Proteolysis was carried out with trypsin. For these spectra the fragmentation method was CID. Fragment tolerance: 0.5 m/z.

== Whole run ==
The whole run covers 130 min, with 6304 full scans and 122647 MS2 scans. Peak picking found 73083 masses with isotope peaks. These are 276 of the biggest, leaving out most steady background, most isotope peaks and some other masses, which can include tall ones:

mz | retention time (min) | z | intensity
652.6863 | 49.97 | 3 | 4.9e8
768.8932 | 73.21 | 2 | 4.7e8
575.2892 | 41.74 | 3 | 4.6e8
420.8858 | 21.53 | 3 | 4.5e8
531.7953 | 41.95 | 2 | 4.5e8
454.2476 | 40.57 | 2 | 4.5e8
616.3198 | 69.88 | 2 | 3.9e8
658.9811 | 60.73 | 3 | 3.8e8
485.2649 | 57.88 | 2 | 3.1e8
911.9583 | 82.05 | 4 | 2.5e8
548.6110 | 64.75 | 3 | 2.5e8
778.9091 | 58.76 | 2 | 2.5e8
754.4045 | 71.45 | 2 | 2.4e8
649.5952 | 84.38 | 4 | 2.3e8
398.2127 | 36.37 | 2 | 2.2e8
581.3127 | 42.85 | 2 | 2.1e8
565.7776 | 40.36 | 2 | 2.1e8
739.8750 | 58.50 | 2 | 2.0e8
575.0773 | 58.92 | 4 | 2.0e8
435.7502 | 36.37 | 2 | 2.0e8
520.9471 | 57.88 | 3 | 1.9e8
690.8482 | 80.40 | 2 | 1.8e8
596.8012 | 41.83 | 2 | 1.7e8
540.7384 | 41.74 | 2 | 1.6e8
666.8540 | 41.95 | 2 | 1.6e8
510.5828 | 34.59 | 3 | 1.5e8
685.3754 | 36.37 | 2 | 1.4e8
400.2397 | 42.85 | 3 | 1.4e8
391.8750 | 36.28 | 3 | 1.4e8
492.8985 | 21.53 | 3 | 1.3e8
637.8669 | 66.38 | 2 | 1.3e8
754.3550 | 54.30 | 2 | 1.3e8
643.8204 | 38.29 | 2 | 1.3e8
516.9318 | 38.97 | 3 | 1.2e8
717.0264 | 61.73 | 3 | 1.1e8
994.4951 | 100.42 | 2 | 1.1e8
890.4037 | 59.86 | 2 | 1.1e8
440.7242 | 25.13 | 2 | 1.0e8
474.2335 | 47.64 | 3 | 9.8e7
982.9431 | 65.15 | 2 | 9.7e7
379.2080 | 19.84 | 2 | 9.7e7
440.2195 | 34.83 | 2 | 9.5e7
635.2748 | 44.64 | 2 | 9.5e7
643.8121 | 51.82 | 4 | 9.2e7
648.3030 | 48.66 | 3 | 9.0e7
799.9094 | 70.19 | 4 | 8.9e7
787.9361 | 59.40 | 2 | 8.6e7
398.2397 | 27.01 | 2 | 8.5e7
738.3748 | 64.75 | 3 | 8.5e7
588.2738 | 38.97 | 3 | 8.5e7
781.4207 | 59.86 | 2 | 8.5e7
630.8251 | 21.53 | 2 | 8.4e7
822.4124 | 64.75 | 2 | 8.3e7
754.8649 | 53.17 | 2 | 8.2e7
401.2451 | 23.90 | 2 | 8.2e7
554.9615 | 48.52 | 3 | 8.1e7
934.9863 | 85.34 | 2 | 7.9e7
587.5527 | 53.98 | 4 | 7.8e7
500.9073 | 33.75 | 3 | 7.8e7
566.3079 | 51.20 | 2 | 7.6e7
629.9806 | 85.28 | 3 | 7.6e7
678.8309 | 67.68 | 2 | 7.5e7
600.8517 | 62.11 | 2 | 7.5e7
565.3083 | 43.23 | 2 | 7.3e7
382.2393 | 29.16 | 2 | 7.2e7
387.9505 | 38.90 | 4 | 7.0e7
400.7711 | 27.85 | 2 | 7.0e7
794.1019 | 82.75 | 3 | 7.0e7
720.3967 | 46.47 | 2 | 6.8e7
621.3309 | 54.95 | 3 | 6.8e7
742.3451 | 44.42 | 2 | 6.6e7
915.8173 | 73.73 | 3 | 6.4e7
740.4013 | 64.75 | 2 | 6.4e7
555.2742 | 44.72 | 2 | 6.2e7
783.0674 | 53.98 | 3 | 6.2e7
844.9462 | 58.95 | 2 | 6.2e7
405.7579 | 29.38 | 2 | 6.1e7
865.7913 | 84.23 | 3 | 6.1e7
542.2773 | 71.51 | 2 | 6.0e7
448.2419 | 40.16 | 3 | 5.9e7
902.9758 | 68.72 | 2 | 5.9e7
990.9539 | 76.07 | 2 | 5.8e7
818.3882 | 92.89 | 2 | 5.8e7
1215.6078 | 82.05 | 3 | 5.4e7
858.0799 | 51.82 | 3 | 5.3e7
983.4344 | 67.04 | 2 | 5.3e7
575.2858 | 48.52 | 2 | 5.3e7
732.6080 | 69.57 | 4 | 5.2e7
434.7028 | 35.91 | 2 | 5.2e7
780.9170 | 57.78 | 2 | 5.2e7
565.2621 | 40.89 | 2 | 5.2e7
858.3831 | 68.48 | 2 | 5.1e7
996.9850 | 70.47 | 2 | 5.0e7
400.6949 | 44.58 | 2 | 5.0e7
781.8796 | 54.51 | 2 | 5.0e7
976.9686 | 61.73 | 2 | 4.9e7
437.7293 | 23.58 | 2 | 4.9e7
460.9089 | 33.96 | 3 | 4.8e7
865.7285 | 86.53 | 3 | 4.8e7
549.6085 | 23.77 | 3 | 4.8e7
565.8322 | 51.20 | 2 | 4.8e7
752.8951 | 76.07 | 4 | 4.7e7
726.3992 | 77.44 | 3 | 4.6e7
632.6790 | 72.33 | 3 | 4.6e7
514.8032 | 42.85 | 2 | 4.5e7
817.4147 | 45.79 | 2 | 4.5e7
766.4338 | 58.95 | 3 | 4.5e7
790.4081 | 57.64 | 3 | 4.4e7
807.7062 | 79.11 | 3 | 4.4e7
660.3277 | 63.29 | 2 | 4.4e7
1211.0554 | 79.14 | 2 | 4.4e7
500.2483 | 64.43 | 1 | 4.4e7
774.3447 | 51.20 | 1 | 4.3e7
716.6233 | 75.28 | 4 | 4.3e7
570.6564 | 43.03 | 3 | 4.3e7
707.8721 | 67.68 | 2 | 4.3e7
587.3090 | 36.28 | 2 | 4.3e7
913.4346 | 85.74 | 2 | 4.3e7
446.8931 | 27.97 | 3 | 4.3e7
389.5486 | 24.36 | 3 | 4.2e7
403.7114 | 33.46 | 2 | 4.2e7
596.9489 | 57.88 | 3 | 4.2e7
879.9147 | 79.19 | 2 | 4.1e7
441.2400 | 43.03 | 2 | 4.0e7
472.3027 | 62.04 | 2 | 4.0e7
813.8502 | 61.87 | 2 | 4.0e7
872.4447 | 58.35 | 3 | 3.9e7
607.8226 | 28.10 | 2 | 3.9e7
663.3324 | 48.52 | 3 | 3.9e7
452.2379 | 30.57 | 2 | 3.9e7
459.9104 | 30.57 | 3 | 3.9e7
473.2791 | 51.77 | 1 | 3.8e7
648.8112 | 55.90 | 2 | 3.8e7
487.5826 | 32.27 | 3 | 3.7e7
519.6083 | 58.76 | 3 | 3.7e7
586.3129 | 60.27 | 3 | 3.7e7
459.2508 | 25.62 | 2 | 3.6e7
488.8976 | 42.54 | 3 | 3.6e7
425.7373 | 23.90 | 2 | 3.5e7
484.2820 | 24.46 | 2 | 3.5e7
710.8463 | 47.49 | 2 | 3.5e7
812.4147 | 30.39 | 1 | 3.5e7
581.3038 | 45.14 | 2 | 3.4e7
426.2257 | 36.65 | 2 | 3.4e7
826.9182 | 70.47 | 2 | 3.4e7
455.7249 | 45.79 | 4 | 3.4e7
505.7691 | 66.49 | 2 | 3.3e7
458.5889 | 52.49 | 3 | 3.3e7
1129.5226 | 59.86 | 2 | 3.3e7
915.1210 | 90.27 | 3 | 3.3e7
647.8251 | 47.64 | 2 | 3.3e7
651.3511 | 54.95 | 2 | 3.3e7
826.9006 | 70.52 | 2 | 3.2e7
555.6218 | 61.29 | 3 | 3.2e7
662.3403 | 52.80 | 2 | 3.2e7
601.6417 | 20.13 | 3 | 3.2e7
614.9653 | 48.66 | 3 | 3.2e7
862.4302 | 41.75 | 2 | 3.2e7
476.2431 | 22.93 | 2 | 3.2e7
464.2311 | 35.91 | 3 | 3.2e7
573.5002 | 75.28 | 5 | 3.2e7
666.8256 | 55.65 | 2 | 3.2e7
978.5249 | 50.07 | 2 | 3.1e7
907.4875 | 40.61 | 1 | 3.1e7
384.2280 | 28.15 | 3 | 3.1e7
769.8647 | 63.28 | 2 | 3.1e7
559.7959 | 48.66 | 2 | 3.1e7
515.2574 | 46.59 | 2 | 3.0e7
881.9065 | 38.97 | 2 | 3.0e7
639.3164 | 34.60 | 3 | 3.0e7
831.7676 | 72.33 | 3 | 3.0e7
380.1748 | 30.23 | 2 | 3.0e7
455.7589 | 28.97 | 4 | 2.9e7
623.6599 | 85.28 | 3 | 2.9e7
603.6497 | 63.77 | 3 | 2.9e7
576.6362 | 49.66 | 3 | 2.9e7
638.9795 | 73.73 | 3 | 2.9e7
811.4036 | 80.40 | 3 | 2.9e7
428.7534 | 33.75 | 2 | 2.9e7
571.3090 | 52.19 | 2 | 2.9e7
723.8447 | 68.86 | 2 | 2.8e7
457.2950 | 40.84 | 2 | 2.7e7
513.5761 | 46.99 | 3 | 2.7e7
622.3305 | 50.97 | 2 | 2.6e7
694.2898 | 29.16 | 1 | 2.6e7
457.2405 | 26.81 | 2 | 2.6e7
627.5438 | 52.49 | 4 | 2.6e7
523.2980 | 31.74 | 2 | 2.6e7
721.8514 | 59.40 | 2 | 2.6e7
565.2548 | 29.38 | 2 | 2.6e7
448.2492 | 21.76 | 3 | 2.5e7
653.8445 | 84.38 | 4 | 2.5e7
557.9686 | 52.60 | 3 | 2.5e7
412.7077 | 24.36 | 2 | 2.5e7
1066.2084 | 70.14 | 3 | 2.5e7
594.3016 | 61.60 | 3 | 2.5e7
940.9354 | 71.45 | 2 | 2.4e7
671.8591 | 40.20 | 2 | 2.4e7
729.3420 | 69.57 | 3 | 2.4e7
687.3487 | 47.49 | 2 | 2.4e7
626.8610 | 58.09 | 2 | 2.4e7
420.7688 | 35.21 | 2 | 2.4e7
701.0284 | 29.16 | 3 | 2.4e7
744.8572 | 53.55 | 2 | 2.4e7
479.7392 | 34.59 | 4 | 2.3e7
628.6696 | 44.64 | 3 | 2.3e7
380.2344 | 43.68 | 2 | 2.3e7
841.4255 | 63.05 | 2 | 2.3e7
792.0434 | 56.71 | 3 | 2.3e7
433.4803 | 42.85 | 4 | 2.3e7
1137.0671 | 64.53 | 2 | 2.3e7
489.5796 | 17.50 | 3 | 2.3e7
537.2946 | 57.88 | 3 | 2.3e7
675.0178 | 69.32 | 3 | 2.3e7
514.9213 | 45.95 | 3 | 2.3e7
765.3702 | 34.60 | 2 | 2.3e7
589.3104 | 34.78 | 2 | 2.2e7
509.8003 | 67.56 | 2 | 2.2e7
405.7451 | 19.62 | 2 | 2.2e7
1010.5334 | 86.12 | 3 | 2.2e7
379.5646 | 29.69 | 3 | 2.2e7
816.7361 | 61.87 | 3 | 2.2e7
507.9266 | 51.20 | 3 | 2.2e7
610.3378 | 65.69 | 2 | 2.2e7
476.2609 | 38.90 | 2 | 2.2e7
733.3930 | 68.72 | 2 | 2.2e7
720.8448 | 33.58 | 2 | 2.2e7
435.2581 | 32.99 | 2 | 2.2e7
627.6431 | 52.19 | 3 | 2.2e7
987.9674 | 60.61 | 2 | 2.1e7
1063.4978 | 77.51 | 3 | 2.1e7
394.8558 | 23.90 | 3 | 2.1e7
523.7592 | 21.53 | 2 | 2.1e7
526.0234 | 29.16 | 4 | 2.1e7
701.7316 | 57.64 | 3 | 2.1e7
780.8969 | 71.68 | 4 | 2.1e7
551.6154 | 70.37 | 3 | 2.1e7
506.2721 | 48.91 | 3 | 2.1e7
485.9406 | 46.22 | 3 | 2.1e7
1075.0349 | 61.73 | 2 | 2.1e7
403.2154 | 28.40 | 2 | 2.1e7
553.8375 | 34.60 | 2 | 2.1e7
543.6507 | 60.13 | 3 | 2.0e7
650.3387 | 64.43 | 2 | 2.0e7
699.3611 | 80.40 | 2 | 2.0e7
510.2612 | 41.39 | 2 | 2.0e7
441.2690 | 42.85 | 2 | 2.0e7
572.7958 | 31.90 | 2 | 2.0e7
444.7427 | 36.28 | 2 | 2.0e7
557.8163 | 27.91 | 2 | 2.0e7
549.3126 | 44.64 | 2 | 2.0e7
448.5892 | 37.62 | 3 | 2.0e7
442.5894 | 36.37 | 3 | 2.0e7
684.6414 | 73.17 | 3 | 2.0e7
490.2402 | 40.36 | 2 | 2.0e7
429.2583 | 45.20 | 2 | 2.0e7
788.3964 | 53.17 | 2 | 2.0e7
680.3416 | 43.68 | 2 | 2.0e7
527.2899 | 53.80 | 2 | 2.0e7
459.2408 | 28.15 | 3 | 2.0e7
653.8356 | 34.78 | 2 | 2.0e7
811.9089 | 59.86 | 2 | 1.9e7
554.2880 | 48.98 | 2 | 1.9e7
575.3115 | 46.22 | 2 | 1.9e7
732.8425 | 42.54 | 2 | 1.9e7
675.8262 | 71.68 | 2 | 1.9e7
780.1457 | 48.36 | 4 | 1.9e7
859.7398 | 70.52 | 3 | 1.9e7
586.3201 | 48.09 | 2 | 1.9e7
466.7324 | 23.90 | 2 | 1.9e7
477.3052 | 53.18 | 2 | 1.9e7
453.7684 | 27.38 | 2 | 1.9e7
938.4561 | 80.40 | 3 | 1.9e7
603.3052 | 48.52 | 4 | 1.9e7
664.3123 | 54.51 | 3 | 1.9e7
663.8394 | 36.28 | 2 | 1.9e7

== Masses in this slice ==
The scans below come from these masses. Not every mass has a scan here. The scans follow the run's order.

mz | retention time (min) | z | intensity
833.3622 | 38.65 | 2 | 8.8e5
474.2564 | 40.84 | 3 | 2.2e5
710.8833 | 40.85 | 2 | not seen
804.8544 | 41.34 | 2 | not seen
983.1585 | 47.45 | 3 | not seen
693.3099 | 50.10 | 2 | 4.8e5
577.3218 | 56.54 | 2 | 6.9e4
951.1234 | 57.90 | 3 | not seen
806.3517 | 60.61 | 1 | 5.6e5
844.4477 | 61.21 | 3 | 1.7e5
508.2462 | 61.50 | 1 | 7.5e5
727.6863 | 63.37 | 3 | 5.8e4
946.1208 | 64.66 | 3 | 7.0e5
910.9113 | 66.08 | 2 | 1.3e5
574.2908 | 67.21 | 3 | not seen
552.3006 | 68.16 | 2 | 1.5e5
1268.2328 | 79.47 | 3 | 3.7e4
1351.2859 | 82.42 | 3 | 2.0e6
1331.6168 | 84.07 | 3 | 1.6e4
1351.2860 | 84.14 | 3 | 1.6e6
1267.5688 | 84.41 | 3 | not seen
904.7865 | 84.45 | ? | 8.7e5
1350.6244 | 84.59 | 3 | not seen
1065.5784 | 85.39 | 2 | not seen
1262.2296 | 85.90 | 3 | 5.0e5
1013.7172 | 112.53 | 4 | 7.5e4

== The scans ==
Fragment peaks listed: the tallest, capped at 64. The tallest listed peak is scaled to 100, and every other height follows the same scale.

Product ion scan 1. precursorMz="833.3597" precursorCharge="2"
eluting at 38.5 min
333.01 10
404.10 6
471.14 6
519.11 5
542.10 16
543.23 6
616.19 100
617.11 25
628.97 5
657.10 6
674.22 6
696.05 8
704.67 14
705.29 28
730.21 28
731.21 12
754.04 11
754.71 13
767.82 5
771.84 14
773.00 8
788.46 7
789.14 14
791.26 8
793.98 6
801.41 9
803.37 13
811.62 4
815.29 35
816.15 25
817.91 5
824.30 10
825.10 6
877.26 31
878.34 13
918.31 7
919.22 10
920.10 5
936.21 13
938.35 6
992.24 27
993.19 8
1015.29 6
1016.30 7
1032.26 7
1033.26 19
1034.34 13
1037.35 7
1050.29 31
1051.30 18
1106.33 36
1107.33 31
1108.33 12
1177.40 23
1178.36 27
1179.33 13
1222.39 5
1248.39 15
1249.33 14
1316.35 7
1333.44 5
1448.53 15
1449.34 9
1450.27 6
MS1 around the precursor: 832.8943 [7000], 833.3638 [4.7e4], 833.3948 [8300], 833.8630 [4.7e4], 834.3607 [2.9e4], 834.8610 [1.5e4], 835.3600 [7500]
Peak labels: y6 = 616.19, y10 = 1106.33, y10 iso1 = 1107.33, b10 = 1050.29, y8 = 877.26, y7 = 730.21, y9 = 992.24, y6 iso1 = 617.11, y11 = 1177.40, b10-NH3 = 1033.26, b10 iso1 = 1051.30, b6-H2O = 542.10, y12 = 1248.39, b14 = 1448.53, y12 iso1 = 1249.33, b8 = 789.14, y13++ = 704.67, b10-NH3 iso1 = 1034.34, b9 = 936.21, y8 iso1 = 878.34, y14++ = 754.71, y7 iso1 = 731.21, y3 = 333.01, precursor-H2O++ = 824.30, b9-NH3 = 919.22, b14 iso1 = 1449.34, y9 iso1 = 993.19, b13-NH3 = 1316.35, b10-H2O = 1032.26, b9-H2O = 918.31, b7 = 674.22, b6-H2O iso1 = 543.23, b5-H2O = 471.14, y4 = 404.10, b7-NH3 = 657.10, y5 = 519.11, b9-NH3 iso1 = 920.10, b13 = 1333.44
Rank 1: GTVC(cam)AANDFNPDADAK (confidence 0.99)

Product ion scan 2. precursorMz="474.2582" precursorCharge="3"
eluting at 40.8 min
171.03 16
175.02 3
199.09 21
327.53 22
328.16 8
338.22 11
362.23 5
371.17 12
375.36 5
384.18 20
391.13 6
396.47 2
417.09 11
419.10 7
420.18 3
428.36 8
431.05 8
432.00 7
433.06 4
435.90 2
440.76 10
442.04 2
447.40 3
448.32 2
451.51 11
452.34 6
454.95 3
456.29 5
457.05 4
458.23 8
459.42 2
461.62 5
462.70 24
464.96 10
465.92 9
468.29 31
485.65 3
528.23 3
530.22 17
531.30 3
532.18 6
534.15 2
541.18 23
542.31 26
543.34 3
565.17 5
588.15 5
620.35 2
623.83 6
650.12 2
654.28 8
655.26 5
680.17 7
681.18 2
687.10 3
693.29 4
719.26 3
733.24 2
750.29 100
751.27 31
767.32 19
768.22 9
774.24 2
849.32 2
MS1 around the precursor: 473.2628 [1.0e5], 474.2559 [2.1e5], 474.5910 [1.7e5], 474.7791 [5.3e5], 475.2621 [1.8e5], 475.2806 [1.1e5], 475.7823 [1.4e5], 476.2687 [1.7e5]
Peak labels: y6-NH3 = 750.29, y6-NH3 iso1 = 751.27, precursor-H2O+++ = 468.29, b10++ = 542.31, b5 = 541.18, b6++ = 327.53, y6++ = 384.18, y6 = 767.32, b7++ = 371.17, y2 = 338.22, y3 = 451.51, y7++ = 440.76, y6 iso1 = 768.22, b6 = 654.28, b4 = 428.36, y4 = 565.17, y1 = 175.02
Rank 1: RAAEILSDNIYR (confidence 0.99)

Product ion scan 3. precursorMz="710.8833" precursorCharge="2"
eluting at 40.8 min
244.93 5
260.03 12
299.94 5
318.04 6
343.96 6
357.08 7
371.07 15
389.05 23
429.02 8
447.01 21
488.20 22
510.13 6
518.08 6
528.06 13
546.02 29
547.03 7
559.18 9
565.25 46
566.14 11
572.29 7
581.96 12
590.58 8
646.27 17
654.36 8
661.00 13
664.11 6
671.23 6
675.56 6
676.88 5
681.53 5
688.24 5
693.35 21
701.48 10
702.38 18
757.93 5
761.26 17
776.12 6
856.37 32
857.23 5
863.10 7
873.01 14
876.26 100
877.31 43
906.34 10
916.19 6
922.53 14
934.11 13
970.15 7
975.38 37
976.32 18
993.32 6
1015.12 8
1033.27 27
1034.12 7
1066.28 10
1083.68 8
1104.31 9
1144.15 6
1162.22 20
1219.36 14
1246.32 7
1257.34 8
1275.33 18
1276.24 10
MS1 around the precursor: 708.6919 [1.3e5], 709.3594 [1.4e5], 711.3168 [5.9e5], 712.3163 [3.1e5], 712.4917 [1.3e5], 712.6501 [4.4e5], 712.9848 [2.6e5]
Peak labels: y4 = 565.25, b8 = 856.37, y4 iso1 = 566.14, b6 = 654.36, b8++ = 429.02, b10 = 1083.68, b8 iso1 = 857.23
Rank 1: RAAEILSDNIYR (confidence 0.95)

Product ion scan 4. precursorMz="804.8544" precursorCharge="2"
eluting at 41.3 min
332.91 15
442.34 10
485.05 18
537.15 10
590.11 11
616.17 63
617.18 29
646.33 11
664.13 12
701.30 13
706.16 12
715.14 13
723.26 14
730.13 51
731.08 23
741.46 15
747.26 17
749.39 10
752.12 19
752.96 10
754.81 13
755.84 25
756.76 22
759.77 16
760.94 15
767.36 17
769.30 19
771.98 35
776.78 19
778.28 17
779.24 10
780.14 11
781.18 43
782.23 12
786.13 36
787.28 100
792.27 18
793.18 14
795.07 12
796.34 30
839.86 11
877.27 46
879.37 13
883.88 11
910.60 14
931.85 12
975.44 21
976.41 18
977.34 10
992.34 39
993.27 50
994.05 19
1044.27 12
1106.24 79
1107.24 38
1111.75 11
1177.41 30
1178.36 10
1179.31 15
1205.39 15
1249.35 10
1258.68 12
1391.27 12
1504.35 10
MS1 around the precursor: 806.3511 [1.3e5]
Relative to scan 1, the neutral mass is about 57.01 Da lighter. Shared peaks include that scan's y6, y7, y8, y9, y10 and y11. Moved by the same mass: scan 1's b7 to 617.18, b9 to 879.37, b10 to 993.27.
Peak labels: y10 = 1106.24, y6 = 616.17, y7 = 730.13, b10 = 993.27, y8 = 877.27, y9 = 992.34, y10 iso1 = 1107.24, y11 = 1177.41, b7 = 617.18, y7 iso1 = 731.08, b6-H2O = 485.05, b12 = 1205.39, b8-NH3 = 715.14, b9 = 879.37, y11 iso1 = 1178.36
Rank 1: GTVCAANDFNPDADAK (confidence 0.99)

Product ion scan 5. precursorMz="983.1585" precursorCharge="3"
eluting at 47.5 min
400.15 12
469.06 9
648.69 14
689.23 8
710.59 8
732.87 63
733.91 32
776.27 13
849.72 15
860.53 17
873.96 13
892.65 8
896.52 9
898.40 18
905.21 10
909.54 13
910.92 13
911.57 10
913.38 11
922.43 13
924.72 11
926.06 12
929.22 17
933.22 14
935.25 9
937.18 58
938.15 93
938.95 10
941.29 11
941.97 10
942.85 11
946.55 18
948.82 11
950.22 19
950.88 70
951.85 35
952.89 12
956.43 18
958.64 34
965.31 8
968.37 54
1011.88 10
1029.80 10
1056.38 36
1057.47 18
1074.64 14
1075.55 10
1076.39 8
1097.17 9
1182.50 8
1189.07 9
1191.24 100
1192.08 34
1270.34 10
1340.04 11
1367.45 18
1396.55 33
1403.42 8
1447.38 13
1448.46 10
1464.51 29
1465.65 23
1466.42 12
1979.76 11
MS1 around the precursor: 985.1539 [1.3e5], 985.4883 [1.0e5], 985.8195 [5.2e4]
Peak labels: y23++ = 1191.24, precursor-H3PO4+++ = 950.88, y14++ = 732.87, y18++ = 937.18, y9 = 968.37, b9-H2O = 1056.38, b12 = 1396.55, y14 = 1464.51, y14 iso1 = 1465.65, y13 = 1367.45, b9-H2O iso1 = 1057.47, y15++ or b7-H3PO4 = 776.27, b16-H2O++ = 873.96, b3 = 400.15, b18-H3PO4++ = 941.29, b18 = 1979.76, y12 = 1270.34, b22++ = 1189.07, b4-H3PO4 = 469.06, b25+++ or b26-H3PO4+++ = 892.65
Rank 1: RKDS(ph)PPLVTPPQSPPSSQPPAMTQAPR (confidence 0.60)

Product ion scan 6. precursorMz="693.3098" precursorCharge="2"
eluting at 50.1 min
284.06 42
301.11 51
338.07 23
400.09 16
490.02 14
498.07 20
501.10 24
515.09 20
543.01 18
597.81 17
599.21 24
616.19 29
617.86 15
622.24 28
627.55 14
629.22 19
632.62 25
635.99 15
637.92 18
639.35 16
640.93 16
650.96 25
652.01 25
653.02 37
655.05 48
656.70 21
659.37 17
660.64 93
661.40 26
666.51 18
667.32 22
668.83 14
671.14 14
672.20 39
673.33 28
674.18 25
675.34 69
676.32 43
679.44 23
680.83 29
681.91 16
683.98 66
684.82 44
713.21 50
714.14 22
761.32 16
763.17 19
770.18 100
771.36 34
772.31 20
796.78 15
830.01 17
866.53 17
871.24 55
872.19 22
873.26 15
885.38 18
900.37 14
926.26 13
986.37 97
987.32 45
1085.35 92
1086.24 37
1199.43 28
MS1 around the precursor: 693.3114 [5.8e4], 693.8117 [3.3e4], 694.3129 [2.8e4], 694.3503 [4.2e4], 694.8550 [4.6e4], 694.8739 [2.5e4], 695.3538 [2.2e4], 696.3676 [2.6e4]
Peak labels: y6 = 770.18, y8 = 986.37, y9 = 1085.35, precursor-H2O++ = 683.98, y7 = 871.24, b2 = 301.11, y5 = 713.21, y8 iso1 = 987.32, b2-NH3 = 284.06, y9 iso1 = 1086.24, y6 iso1 = 771.36, y4 or b5 = 616.19, y10 = 1199.43, y3 = 501.10, b5-NH3 or y4-NH3 = 599.21, y2 = 338.07, y5 iso1 = 714.14, y7 iso1 = 872.19, b4-NH3 = 498.07, b4 = 515.09, b8 = 885.38, b3 = 400.09
Rank 1: WNVDTGPDYYR (confidence 0.99)

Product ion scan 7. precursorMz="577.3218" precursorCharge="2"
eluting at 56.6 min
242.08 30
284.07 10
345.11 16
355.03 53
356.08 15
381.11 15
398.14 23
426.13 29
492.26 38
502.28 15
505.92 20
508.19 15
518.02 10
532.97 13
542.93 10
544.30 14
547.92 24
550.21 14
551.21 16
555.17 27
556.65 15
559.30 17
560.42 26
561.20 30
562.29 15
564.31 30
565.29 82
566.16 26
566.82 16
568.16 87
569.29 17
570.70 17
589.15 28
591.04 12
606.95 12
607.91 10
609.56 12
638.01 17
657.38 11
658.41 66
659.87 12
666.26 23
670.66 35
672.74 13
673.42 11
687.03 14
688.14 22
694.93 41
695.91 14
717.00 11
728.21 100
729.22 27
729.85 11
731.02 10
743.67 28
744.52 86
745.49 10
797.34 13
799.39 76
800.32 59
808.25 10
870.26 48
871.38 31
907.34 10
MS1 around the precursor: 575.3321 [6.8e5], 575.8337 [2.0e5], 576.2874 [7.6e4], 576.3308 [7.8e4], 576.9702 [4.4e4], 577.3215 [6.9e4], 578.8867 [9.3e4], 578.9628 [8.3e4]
Peak labels: y6 = 728.21, precursor-H2O++ = 568.16, y5 = 565.29, y7 = 799.39, b4 = 355.03, y8 = 870.26, y9++ = 492.26, y8 iso1 = 871.38, b5 = 426.13, b6 = 589.15, y6 iso1 = 729.22, y5 iso1 = 566.16, y3 = 345.11, b4 iso1 = 356.08, y4 = 508.19, b3 = 284.07
Rank 1: LGLAAYGYGIR (confidence 0.99)

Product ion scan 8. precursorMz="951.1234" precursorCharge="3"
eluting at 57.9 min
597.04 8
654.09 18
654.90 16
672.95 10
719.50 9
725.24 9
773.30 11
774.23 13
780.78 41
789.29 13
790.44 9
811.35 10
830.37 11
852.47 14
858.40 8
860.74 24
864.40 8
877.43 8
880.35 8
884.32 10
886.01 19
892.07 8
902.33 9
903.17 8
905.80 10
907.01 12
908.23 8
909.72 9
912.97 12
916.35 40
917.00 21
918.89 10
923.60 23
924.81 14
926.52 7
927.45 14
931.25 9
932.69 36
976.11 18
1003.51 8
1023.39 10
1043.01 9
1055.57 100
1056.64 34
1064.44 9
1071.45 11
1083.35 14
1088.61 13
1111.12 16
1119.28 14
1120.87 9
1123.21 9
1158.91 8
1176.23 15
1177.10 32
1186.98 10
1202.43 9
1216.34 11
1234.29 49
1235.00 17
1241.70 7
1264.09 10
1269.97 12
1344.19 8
Peak labels: y19++ = 1055.57, y22++ = 1234.29, y17-H2O++ = 932.69, y21++ = 1177.10, y8 = 880.35, b25-H2O++ = 1344.19, y16++ = 877.43
Rank 1: EAALNN(deam)QPMQVM(ox)AEPSNEPAPALFHK (confidence 0.30); EAALNNQPMQVM(ox)AEPSNEPAPALFHK as its M+1 isotope (confidence 0.15); EAALN(deam)NQPMQVM(ox)AEPSNEPAPALFHK (confidence 0.10); EAALNNQ(deam)PMQVM(ox)AEPSNEPAPALFHK (confidence 0.10)

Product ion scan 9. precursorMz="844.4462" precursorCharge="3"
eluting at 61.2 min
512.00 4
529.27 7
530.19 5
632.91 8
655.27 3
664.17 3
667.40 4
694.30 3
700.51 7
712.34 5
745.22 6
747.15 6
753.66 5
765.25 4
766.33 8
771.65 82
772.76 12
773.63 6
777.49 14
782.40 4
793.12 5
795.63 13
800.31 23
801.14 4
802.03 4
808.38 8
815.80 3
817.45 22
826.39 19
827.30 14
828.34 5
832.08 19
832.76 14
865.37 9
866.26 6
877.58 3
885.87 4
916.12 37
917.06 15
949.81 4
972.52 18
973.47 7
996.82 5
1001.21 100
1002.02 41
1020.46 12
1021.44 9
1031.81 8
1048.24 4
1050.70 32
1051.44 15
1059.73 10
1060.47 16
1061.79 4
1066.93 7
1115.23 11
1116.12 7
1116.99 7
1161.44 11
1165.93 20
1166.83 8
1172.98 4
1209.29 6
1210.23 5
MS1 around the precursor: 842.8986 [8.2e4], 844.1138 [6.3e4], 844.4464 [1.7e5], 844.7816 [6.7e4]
Peak labels: no ion series assigned
Rank 1: no confident match

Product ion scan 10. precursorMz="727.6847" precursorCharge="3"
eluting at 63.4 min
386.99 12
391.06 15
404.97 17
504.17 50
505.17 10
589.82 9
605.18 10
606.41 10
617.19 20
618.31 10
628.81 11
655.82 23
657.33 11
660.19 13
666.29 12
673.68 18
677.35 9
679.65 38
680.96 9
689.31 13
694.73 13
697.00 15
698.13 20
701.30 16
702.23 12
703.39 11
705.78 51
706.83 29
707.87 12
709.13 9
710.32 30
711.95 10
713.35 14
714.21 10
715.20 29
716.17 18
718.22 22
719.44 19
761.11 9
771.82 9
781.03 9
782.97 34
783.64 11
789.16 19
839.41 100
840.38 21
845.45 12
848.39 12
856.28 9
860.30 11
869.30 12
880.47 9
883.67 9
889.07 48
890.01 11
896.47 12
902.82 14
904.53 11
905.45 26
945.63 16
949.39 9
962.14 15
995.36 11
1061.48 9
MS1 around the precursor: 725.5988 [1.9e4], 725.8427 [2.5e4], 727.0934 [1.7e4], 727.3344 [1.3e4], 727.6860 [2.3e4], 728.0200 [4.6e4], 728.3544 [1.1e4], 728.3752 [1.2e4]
Peak labels: y15++ or b15++ = 839.41, y4 or b4 = 504.17, b16++ = 889.07, b14++ = 782.97, y5 = 617.19, y17++ = 945.63, b3 = 391.06, y5 iso1 = 618.31, b5 = 605.18
Rank 1: YQVITNGGQ(deam)C(cam)EAELIVEEK (confidence 0.55); YQVITN(deam)GGQC(cam)EAELIVEEK (confidence 0.30); YQ(deam)VITNGGQC(cam)EAELIVEEK (confidence 0.05)
The fragments leave the site open.

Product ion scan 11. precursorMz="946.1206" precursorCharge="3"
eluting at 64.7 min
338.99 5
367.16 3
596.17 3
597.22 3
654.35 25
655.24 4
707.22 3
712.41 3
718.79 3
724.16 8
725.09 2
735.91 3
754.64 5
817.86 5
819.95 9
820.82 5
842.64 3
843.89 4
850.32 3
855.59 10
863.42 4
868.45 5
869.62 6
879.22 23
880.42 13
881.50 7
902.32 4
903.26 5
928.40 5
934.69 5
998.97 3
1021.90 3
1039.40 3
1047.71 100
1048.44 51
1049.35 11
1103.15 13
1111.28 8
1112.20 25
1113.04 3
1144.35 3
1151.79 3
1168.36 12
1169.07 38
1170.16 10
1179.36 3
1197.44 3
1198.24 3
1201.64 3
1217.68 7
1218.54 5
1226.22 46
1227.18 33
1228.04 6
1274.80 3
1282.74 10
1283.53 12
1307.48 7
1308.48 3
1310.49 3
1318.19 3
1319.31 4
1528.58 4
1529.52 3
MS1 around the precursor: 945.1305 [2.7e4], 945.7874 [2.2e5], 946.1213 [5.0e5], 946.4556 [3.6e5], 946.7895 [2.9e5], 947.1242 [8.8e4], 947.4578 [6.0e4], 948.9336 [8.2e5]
Peak labels: y19++ = 1047.71, y22++ = 1226.22, y12++ = 654.35, y24+++ = 879.22, y21++ = 1168.36, y23+++ = 855.59, y23++ = 1282.74, y15++ = 819.95, b21++ = 1111.28, b7-H2O = 724.16, y16++ = 869.62, y14++ = 754.64, b14 = 1528.58, b6-H2O = 596.17, y24++ = 1318.19, y6 = 712.41, b4-H2O = 367.16, b14 iso1 = 1529.52, b11 = 1197.44, y18++ = 998.97, y13++ = 718.79, b7-H2O iso1 = 725.09
Rank 1: EAALN(deam)NQPMQVMAEPSNEPAPALFHK as its M+1 isotope (confidence 0.90)

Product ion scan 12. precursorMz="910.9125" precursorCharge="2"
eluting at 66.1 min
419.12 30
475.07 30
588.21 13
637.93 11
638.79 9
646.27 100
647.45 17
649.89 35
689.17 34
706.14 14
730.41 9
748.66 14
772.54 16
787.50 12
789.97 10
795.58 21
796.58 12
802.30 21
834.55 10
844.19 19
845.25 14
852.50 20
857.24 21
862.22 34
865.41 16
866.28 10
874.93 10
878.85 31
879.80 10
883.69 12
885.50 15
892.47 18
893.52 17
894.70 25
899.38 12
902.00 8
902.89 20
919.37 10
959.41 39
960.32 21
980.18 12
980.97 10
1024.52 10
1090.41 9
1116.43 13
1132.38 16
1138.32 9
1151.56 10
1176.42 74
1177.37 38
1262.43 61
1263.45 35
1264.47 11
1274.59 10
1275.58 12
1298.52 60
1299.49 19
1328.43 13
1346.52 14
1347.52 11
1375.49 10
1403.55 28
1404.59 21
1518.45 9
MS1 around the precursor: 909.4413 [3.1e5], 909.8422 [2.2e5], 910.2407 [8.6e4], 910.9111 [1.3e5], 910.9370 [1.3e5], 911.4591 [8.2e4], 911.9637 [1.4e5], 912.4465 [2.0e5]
Peak labels: a6 = 646.27, y11 = 1262.43, y8 = 959.41, y11 iso1 = 1263.45, b8 or y7 = 862.22, y8 iso1 = 960.32, b8-H2O = 844.19, y12 = 1375.49, y9 = 1090.41, precursor-H2O++ = 902.00
Rank 1: DENSIN(deam)GMPNMTVELR (confidence 0.65)

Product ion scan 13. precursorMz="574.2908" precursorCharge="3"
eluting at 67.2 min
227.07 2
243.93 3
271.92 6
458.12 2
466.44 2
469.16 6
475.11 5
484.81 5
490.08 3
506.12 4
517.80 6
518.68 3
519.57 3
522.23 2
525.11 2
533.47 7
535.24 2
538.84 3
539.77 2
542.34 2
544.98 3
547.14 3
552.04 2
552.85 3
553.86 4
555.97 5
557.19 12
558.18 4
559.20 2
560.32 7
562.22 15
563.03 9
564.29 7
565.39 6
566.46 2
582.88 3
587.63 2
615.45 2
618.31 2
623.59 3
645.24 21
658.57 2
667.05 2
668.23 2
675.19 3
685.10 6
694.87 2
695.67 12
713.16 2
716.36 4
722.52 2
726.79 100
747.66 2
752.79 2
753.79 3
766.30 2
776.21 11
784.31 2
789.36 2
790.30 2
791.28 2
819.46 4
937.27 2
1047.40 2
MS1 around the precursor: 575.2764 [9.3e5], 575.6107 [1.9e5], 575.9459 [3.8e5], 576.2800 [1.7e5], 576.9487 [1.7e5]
Peak labels: y5 = 562.22, b6 = 557.19, y8++ = 469.16, y4 = 475.11, b6 iso1 = 558.18, y15++ = 753.79, y6 = 675.19, y11++ = 582.88, b9 = 784.31, y8 = 937.27
Rank 1: VDTAAVGAVFDISNADR (confidence 0.99)

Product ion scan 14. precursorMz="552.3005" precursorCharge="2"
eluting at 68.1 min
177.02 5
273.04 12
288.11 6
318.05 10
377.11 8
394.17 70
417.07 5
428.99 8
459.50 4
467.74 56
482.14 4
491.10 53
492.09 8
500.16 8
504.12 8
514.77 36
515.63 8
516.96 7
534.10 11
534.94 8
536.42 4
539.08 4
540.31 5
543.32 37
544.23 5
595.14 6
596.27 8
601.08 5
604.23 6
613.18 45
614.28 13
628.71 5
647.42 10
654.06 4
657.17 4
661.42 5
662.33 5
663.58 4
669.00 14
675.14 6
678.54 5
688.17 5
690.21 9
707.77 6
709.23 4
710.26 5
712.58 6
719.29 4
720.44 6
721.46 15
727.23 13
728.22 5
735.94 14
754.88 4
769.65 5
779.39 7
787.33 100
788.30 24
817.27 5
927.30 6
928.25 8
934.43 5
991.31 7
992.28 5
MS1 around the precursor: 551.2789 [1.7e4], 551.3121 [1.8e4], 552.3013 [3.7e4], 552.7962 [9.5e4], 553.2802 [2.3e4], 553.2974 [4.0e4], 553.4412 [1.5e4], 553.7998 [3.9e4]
Peak labels: y5 = 491.10, b6 = 613.18, precursor-H2O++ = 543.32, b6 iso1 = 614.28, b7 = 727.23, y3-NH3 = 273.04, y4 = 377.11, y5 iso1 = 492.09, b4 = 428.99, b5 = 500.16, y6 = 604.23, y7 = 675.14, b6-H2O = 595.14, b9 = 927.30, b7-NH3 = 710.26, b7 iso1 = 728.22, y2 = 177.02, b5-H2O = 482.14, y7-H2O = 657.17, b7-H2O = 709.23
Rank 1: LSVEALNSLTG (confidence 0.98)

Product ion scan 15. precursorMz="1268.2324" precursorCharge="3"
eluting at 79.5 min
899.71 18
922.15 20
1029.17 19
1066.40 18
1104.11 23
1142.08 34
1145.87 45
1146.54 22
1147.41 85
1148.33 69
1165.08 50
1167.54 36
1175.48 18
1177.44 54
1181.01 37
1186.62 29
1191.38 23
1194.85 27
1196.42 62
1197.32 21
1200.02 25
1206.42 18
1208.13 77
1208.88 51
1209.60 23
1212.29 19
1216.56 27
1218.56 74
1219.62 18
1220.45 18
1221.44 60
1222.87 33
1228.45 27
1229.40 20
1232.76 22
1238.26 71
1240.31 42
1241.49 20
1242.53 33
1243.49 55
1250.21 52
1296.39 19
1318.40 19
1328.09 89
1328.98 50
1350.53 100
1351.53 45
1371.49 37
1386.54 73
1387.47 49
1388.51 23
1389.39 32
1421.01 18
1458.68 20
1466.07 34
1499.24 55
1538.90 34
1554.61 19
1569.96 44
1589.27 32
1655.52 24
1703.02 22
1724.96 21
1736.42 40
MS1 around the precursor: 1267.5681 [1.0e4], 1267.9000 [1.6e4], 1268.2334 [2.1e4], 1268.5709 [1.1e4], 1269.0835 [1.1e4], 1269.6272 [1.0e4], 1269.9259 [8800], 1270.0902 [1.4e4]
Peak labels: b26++ = 1328.09, y10 = 1147.41, b23++ = 1208.13, y11 = 1218.56, y13 = 1386.54, y10 iso1 = 1148.33, y13 iso1 = 1387.47, y8 = 922.15, y11 iso1 = 1219.62
Rank 1: DASSYLM(ox)MEHVSGALSDLSFGEAPAAPQPSMSSEER as its M+2 isotope (confidence 0.30); DASSYLMM(ox)EHVSGALSDLSFGEAPAAPQPSMSSEER as its M+2 isotope (confidence 0.25)
The fragments leave the site open.

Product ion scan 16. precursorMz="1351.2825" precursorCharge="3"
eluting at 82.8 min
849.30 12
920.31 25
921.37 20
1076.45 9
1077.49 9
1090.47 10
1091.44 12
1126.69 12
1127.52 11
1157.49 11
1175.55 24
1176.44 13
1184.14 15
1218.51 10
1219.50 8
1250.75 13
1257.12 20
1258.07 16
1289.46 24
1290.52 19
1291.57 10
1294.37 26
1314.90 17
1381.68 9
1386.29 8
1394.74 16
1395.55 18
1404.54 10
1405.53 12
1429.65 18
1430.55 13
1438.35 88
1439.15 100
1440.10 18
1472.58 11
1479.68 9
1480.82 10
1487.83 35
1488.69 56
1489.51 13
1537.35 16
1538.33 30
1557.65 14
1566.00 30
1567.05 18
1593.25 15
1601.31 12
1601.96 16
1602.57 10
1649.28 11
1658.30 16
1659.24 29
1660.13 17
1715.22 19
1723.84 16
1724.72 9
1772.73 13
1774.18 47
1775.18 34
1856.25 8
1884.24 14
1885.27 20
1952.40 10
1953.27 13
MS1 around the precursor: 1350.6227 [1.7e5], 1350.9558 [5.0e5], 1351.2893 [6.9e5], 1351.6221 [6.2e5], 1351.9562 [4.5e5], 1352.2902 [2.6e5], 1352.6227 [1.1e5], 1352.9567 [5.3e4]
Peak labels: y27++ = 1438.35, y33++ = 1774.18, y28++ = 1487.83, b30++ = 1566.00, y31++ = 1659.24, y36+++ = 1294.37, y8 = 920.31, b11 = 1175.55, y13 = 1289.46, y13 iso1 = 1290.52, y25++ or b24-H2O++ = 1314.90, b32++ = 1658.30, y32++ = 1723.84, y30++ or b31++ = 1601.96, y23++ = 1184.14, y35++ = 1884.24, b37++ = 1953.27, b11 iso1 = 1176.44, b34++ = 1772.73, y22++ = 1126.69, b13-NH3 = 1405.53, y7 or b8 = 849.30, b11-H2O = 1157.49, b32-H2O++ = 1649.28, y14 = 1404.54, y10 = 1090.47, y12 = 1218.51, b10 = 1076.45, b25++ = 1381.68, y12 iso1 = 1219.50
Rank 1: GILGYTEDQVVSC(cam)DFN(deam)SNSHSSTFDAGAGIALNDNFVK as its M+1 isotope (confidence 0.60); GILGYTEDQVVSC(cam)DFNSN(deam)SHSSTFDAGAGIALNDN(deam)FVK (confidence 0.15); GILGYTEDQVVSC(cam)DFN(deam)SNSHSSTFDAGAGIALNDN(deam)FVK (confidence 0.05)

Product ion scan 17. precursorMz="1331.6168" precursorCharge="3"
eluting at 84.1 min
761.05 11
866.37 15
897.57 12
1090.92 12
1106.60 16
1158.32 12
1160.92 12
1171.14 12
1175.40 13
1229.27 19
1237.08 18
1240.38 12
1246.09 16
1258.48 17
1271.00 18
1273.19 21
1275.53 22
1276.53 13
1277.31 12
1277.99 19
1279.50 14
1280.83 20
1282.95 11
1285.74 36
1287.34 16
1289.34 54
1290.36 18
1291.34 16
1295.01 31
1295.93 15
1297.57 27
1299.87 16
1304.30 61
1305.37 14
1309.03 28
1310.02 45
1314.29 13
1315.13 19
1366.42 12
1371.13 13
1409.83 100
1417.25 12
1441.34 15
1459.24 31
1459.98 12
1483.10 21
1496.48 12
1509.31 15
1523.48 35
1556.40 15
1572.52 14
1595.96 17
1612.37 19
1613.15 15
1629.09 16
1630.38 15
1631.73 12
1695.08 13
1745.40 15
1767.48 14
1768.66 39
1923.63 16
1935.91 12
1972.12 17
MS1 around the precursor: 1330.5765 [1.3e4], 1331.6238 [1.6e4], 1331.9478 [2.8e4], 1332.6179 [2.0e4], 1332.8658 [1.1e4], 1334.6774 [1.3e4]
Peak labels: y27++ = 1409.83, y13 = 1289.34, b24++ = 1295.01, y28++ = 1459.24, y13 iso1 = 1290.36, b32++ = 1629.09, y33++ = 1745.40, y31++ = 1630.38, y30++ or b31++ = 1572.52, y32++ = 1695.08, b22++ = 1171.14, y26++ = 1366.42
Rank 1: GILGYTEDQVVSCDFNSNSHSSTFDAGAGIALNDNFVK (confidence 0.90)

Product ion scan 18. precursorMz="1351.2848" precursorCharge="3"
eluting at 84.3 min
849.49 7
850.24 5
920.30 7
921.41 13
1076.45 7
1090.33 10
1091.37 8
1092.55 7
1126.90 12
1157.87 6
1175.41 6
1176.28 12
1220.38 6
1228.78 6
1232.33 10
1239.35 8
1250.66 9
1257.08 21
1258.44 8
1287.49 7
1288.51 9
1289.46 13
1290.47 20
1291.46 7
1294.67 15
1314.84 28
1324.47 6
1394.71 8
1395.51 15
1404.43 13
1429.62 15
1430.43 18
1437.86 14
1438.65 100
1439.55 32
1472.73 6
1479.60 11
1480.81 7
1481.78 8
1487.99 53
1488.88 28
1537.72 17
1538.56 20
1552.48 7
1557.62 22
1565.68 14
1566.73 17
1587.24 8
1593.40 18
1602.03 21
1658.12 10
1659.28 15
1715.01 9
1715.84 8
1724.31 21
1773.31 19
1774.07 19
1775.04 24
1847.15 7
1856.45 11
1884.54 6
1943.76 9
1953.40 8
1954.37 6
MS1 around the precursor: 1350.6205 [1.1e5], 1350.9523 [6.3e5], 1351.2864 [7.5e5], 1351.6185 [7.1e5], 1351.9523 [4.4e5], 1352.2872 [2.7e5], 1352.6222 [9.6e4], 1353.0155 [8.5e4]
Peak labels: y27++ = 1438.65, y28++ = 1487.99, y30++ = 1602.03, y13 = 1290.47, b14 or y29++ = 1537.72, y27-H2O++ = 1429.62, y26++ = 1395.51, y31++ = 1659.28, b30++ = 1565.68, y8 = 921.41, y22++ = 1126.90, b32++ = 1658.12, y13 iso1 = 1291.46, b10 = 1076.45, b8 = 849.49, y35++ = 1884.54, y7 = 850.24
Rank 1: GILGYTEDQVVSC(cam)DFNSNSHSSTFDAGAGIALN(deam)DNFVK as its M+1 isotope (confidence 0.65); GILGYTEDQVVSC(cam)DFN(deam)SNSHSSTFDAGAGIALN(deam)DNFVK (confidence 0.05)

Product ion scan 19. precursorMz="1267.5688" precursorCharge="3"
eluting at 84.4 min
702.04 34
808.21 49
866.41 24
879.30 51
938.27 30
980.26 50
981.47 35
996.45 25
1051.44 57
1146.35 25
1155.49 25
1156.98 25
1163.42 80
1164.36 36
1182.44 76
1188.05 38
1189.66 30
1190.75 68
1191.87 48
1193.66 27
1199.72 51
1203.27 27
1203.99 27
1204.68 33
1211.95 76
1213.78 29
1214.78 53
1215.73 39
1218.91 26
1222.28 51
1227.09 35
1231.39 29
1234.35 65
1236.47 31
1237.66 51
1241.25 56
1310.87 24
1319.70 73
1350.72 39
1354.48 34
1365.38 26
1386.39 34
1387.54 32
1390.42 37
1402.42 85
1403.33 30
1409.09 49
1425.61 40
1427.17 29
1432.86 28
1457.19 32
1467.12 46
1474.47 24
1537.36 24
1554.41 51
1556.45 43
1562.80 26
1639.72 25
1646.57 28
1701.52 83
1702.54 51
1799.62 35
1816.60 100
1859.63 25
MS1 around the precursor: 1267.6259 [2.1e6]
Peak labels: y13 = 1402.42, y10 = 1163.42, b26++ = 1319.70, y11 = 1234.35, y8 = 938.27, y13 iso1 = 1403.33, y10-NH3 = 1146.35, b22-H2O++ = 1155.49, y31++ = 1639.72
Rank 1: DASSYLMMEHVSGALSDLSFGEAPAAPQPSM(ox)SSEER (confidence 0.60)

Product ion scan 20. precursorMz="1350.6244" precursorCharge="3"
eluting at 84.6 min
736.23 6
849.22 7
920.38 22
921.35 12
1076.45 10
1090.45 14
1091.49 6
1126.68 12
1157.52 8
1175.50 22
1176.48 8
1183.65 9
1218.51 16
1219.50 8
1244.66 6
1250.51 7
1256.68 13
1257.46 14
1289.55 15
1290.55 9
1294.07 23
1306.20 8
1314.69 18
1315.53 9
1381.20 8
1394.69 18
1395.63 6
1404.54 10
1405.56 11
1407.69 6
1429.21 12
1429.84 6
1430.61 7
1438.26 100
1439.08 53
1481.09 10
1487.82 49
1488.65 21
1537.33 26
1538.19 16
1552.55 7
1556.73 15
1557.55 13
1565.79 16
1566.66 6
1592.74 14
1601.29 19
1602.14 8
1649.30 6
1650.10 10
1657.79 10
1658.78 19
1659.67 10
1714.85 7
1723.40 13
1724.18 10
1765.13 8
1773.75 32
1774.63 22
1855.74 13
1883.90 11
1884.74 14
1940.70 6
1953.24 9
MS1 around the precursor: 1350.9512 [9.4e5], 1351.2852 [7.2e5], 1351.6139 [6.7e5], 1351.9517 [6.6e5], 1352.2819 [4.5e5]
Compared with scan 17, the neutral mass is about 57.02 Da heavier. Shared peaks include that scan's y13. Shifted by that mass, divided by the ion's charge: scan 17's b32++ to 1657.79, y26++ to 1394.69, y27++ to 1438.26, y28++ to 1487.82, y31++ to 1658.78.
Peak labels: y27++ = 1438.26, y28++ = 1487.82, y33++ = 1773.75, y29++ = 1537.33, y36+++ = 1294.07, y8 = 920.38, b11 = 1175.50, y30++ or b31++ = 1601.29, y31++ = 1658.78, y26++ = 1394.69, y25++ or b24-H2O++ = 1314.69, b30++ = 1565.79, y12 = 1218.51, b30-H2O++ = 1556.73, y13 = 1289.55, y10 = 1090.45, y24++ = 1257.46, y34++ = 1855.74, y32++ = 1723.40, y27-H2O++ = 1429.21, y22++ = 1126.68, y8 iso1 = 921.35, b13-NH3 = 1405.56, y35++ = 1883.90, b28++ = 1481.09, b10 = 1076.45, y14 or b13-H2O = 1404.54, b32++ = 1657.79, y23++ = 1183.65, y13 iso1 = 1290.55, b25++ = 1381.20, b11 iso1 = 1176.48, b11-H2O = 1157.52, y12 iso1 = 1219.50, y10 iso1 = 1091.49, y36++ = 1940.70, y6 = 736.23, b26-H2O++ = 1407.69
Rank 1: GILGYTEDQVVSC(cam)DFNSNSHSSTFDAGAGIALNDNFVK (confidence 0.99)

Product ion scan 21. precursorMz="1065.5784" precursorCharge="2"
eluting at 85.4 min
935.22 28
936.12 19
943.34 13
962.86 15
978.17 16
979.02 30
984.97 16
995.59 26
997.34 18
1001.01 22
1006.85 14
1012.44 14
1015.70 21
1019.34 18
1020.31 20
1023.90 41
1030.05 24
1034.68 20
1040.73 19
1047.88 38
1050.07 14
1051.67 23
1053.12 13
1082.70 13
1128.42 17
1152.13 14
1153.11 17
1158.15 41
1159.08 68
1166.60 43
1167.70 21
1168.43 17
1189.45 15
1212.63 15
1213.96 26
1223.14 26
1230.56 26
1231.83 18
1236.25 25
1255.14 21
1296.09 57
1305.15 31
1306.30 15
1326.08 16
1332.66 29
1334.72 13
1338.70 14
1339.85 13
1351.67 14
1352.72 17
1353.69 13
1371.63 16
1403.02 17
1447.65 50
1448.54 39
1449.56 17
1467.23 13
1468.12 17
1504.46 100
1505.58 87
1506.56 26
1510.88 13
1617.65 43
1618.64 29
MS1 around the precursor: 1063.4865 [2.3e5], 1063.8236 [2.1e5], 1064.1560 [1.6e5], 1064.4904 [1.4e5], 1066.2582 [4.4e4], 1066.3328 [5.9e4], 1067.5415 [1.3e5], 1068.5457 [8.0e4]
Peak labels: y13 = 1504.46, y13 iso1 = 1505.58, y12 = 1447.65, y14 = 1617.65, y12 iso1 = 1448.54, y14 iso1 = 1618.64, b13 = 1371.63
Rank 1: LGELVLGPYDNTVVLEELR as its M+1 isotope (confidence 0.25)

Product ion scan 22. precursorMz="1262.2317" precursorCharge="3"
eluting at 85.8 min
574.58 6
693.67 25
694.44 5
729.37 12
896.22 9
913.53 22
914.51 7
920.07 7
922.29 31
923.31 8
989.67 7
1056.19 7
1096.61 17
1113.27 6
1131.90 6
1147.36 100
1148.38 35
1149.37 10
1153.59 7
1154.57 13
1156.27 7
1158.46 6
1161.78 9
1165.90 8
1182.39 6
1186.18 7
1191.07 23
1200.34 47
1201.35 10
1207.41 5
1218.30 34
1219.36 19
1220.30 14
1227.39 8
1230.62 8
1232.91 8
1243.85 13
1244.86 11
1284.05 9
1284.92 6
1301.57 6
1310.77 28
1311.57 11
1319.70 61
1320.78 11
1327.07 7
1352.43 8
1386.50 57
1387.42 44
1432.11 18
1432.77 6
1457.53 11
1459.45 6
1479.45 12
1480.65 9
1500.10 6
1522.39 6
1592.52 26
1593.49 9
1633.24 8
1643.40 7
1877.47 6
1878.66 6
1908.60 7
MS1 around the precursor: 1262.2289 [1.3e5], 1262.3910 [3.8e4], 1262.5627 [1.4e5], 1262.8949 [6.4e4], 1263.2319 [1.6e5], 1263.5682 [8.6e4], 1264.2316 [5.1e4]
Peak labels: y10 = 1147.36, b26++ = 1319.70, y13 = 1386.50, y34+++ or b23++ = 1200.34, y13 iso1 = 1387.42, y10 iso1 = 1148.38, y11 = 1218.30, y8 = 922.29, y26++ or b26-H2O++ = 1310.77, b15 = 1592.52, y13++ = 693.67, b23-H2O++ = 1191.07, y11 iso1 = 1219.36, b28++ = 1432.11, b14 = 1479.45, y14++ = 729.37, y14 = 1457.53, b25++ = 1284.05, b15 iso1 = 1593.49, b32++ = 1633.24, y8 iso1 = 923.31, y22++ = 1153.59, y26-H2O++ = 1301.57, y29-H2O++ = 1500.10
Rank 1: DASSYLMMEHVSGALSDLSFGEAPAAPQPSMSSEER (confidence 0.90)

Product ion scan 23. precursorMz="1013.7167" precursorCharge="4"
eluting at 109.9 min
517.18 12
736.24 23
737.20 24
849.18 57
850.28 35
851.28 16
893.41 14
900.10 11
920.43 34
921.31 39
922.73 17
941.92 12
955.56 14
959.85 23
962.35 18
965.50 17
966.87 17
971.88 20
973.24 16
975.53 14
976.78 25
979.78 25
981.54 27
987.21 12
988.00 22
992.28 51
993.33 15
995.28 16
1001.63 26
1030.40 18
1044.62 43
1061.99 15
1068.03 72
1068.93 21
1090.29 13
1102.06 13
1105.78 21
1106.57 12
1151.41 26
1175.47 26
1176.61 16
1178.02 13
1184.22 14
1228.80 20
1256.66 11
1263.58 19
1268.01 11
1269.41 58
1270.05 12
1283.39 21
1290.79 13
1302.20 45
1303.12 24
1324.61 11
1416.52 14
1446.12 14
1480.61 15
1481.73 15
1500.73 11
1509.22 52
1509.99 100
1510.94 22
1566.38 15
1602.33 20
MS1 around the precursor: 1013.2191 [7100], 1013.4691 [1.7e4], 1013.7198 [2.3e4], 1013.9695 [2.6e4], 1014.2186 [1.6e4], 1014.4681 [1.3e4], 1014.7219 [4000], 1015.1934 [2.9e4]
Peak labels: b29++ = 1509.99, y30+++ = 1068.03, b8 or y7 = 849.18, b19++ = 1044.62, y8 = 920.43, b11 = 1175.47, y6 = 736.24, b11 iso1 = 1176.61, b30++ = 1566.38, y23++ = 1184.22, y9++ = 517.18, b29-H2O++ = 1500.73
Rank 1: GILGYTEDQVVSC(cam)DFN(deam)SNSHSSTFDAGAGIALNDNFVK as its M+1 isotope (confidence 0.40); GILGYTEDQ(deam)VVSC(cam)DFNSNSHSSTFDAGAGIALNDNFVK as its M+1 isotope (confidence 0.15); GILGYTEDQ(deam)VVSC(cam)DFNSN(deam)SHSSTFDAGAGIALNDNFVK (confidence 0.10); GILGYTEDQ(deam)VVSC(cam)DFN(deam)SNSHSSTFDAGAGIALNDNFVK (confidence 0.05)

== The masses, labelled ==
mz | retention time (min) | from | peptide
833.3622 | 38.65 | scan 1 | GTVC(cam)AANDFNPDADAK
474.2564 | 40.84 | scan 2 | RAAEILSDNIYR
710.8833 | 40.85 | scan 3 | RAAEILSDNIYR
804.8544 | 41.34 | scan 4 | GTVCAANDFNPDADAK
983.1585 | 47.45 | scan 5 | RKDS(ph)PPLVTPPQSPPSSQPPAMTQAPR (uncertain)
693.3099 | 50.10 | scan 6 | WNVDTGPDYYR
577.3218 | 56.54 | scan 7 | LGLAAYGYGIR
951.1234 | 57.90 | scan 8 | EAALNN(deam)QPMQVM(ox)AEPSNEPAPALFHK (only a guess)
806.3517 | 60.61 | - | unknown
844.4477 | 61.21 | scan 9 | unknown
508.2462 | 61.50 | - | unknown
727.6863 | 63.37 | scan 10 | YQVITNGGQ(deam)C(cam)EAELIVEEK (site uncertain)
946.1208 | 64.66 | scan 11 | EAALN(deam)NQPMQVMAEPSNEPAPALFHK as its M+1 isotope
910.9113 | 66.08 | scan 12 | DENSIN(deam)GMPNMTVELR (uncertain)
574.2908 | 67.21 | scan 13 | VDTAAVGAVFDISNADR
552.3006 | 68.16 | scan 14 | LSVEALNSLTG
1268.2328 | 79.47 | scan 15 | DASSYLM(ox)MEHVSGALSDLSFGEAPAAPQPSMSSEER as its M+2 isotope (only a guess)
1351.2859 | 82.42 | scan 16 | GILGYTEDQVVSC(cam)DFN(deam)SNSHSSTFDAGAGIALNDNFVK as its M+1 isotope (uncertain)
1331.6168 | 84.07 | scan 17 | GILGYTEDQVVSCDFNSNSHSSTFDAGAGIALNDNFVK
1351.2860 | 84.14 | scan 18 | GILGYTEDQVVSC(cam)DFNSNSHSSTFDAGAGIALN(deam)DNFVK as its M+1 isotope (uncertain)
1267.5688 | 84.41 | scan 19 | DASSYLMMEHVSGALSDLSFGEAPAAPQPSM(ox)SSEER (uncertain)
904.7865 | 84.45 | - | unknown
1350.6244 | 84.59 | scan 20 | GILGYTEDQVVSC(cam)DFNSNSHSSTFDAGAGIALNDNFVK
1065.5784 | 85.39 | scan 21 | LGELVLGPYDNTVVLEELR as its M+1 isotope (only a guess)
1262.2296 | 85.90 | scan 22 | DASSYLMMEHVSGALSDLSFGEAPAAPQPSMSSEER
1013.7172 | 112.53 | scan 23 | GILGYTEDQVVSC(cam)DFN(deam)SNSHSSTFDAGAGIALNDNFVK as its M+1 isotope (only a guess)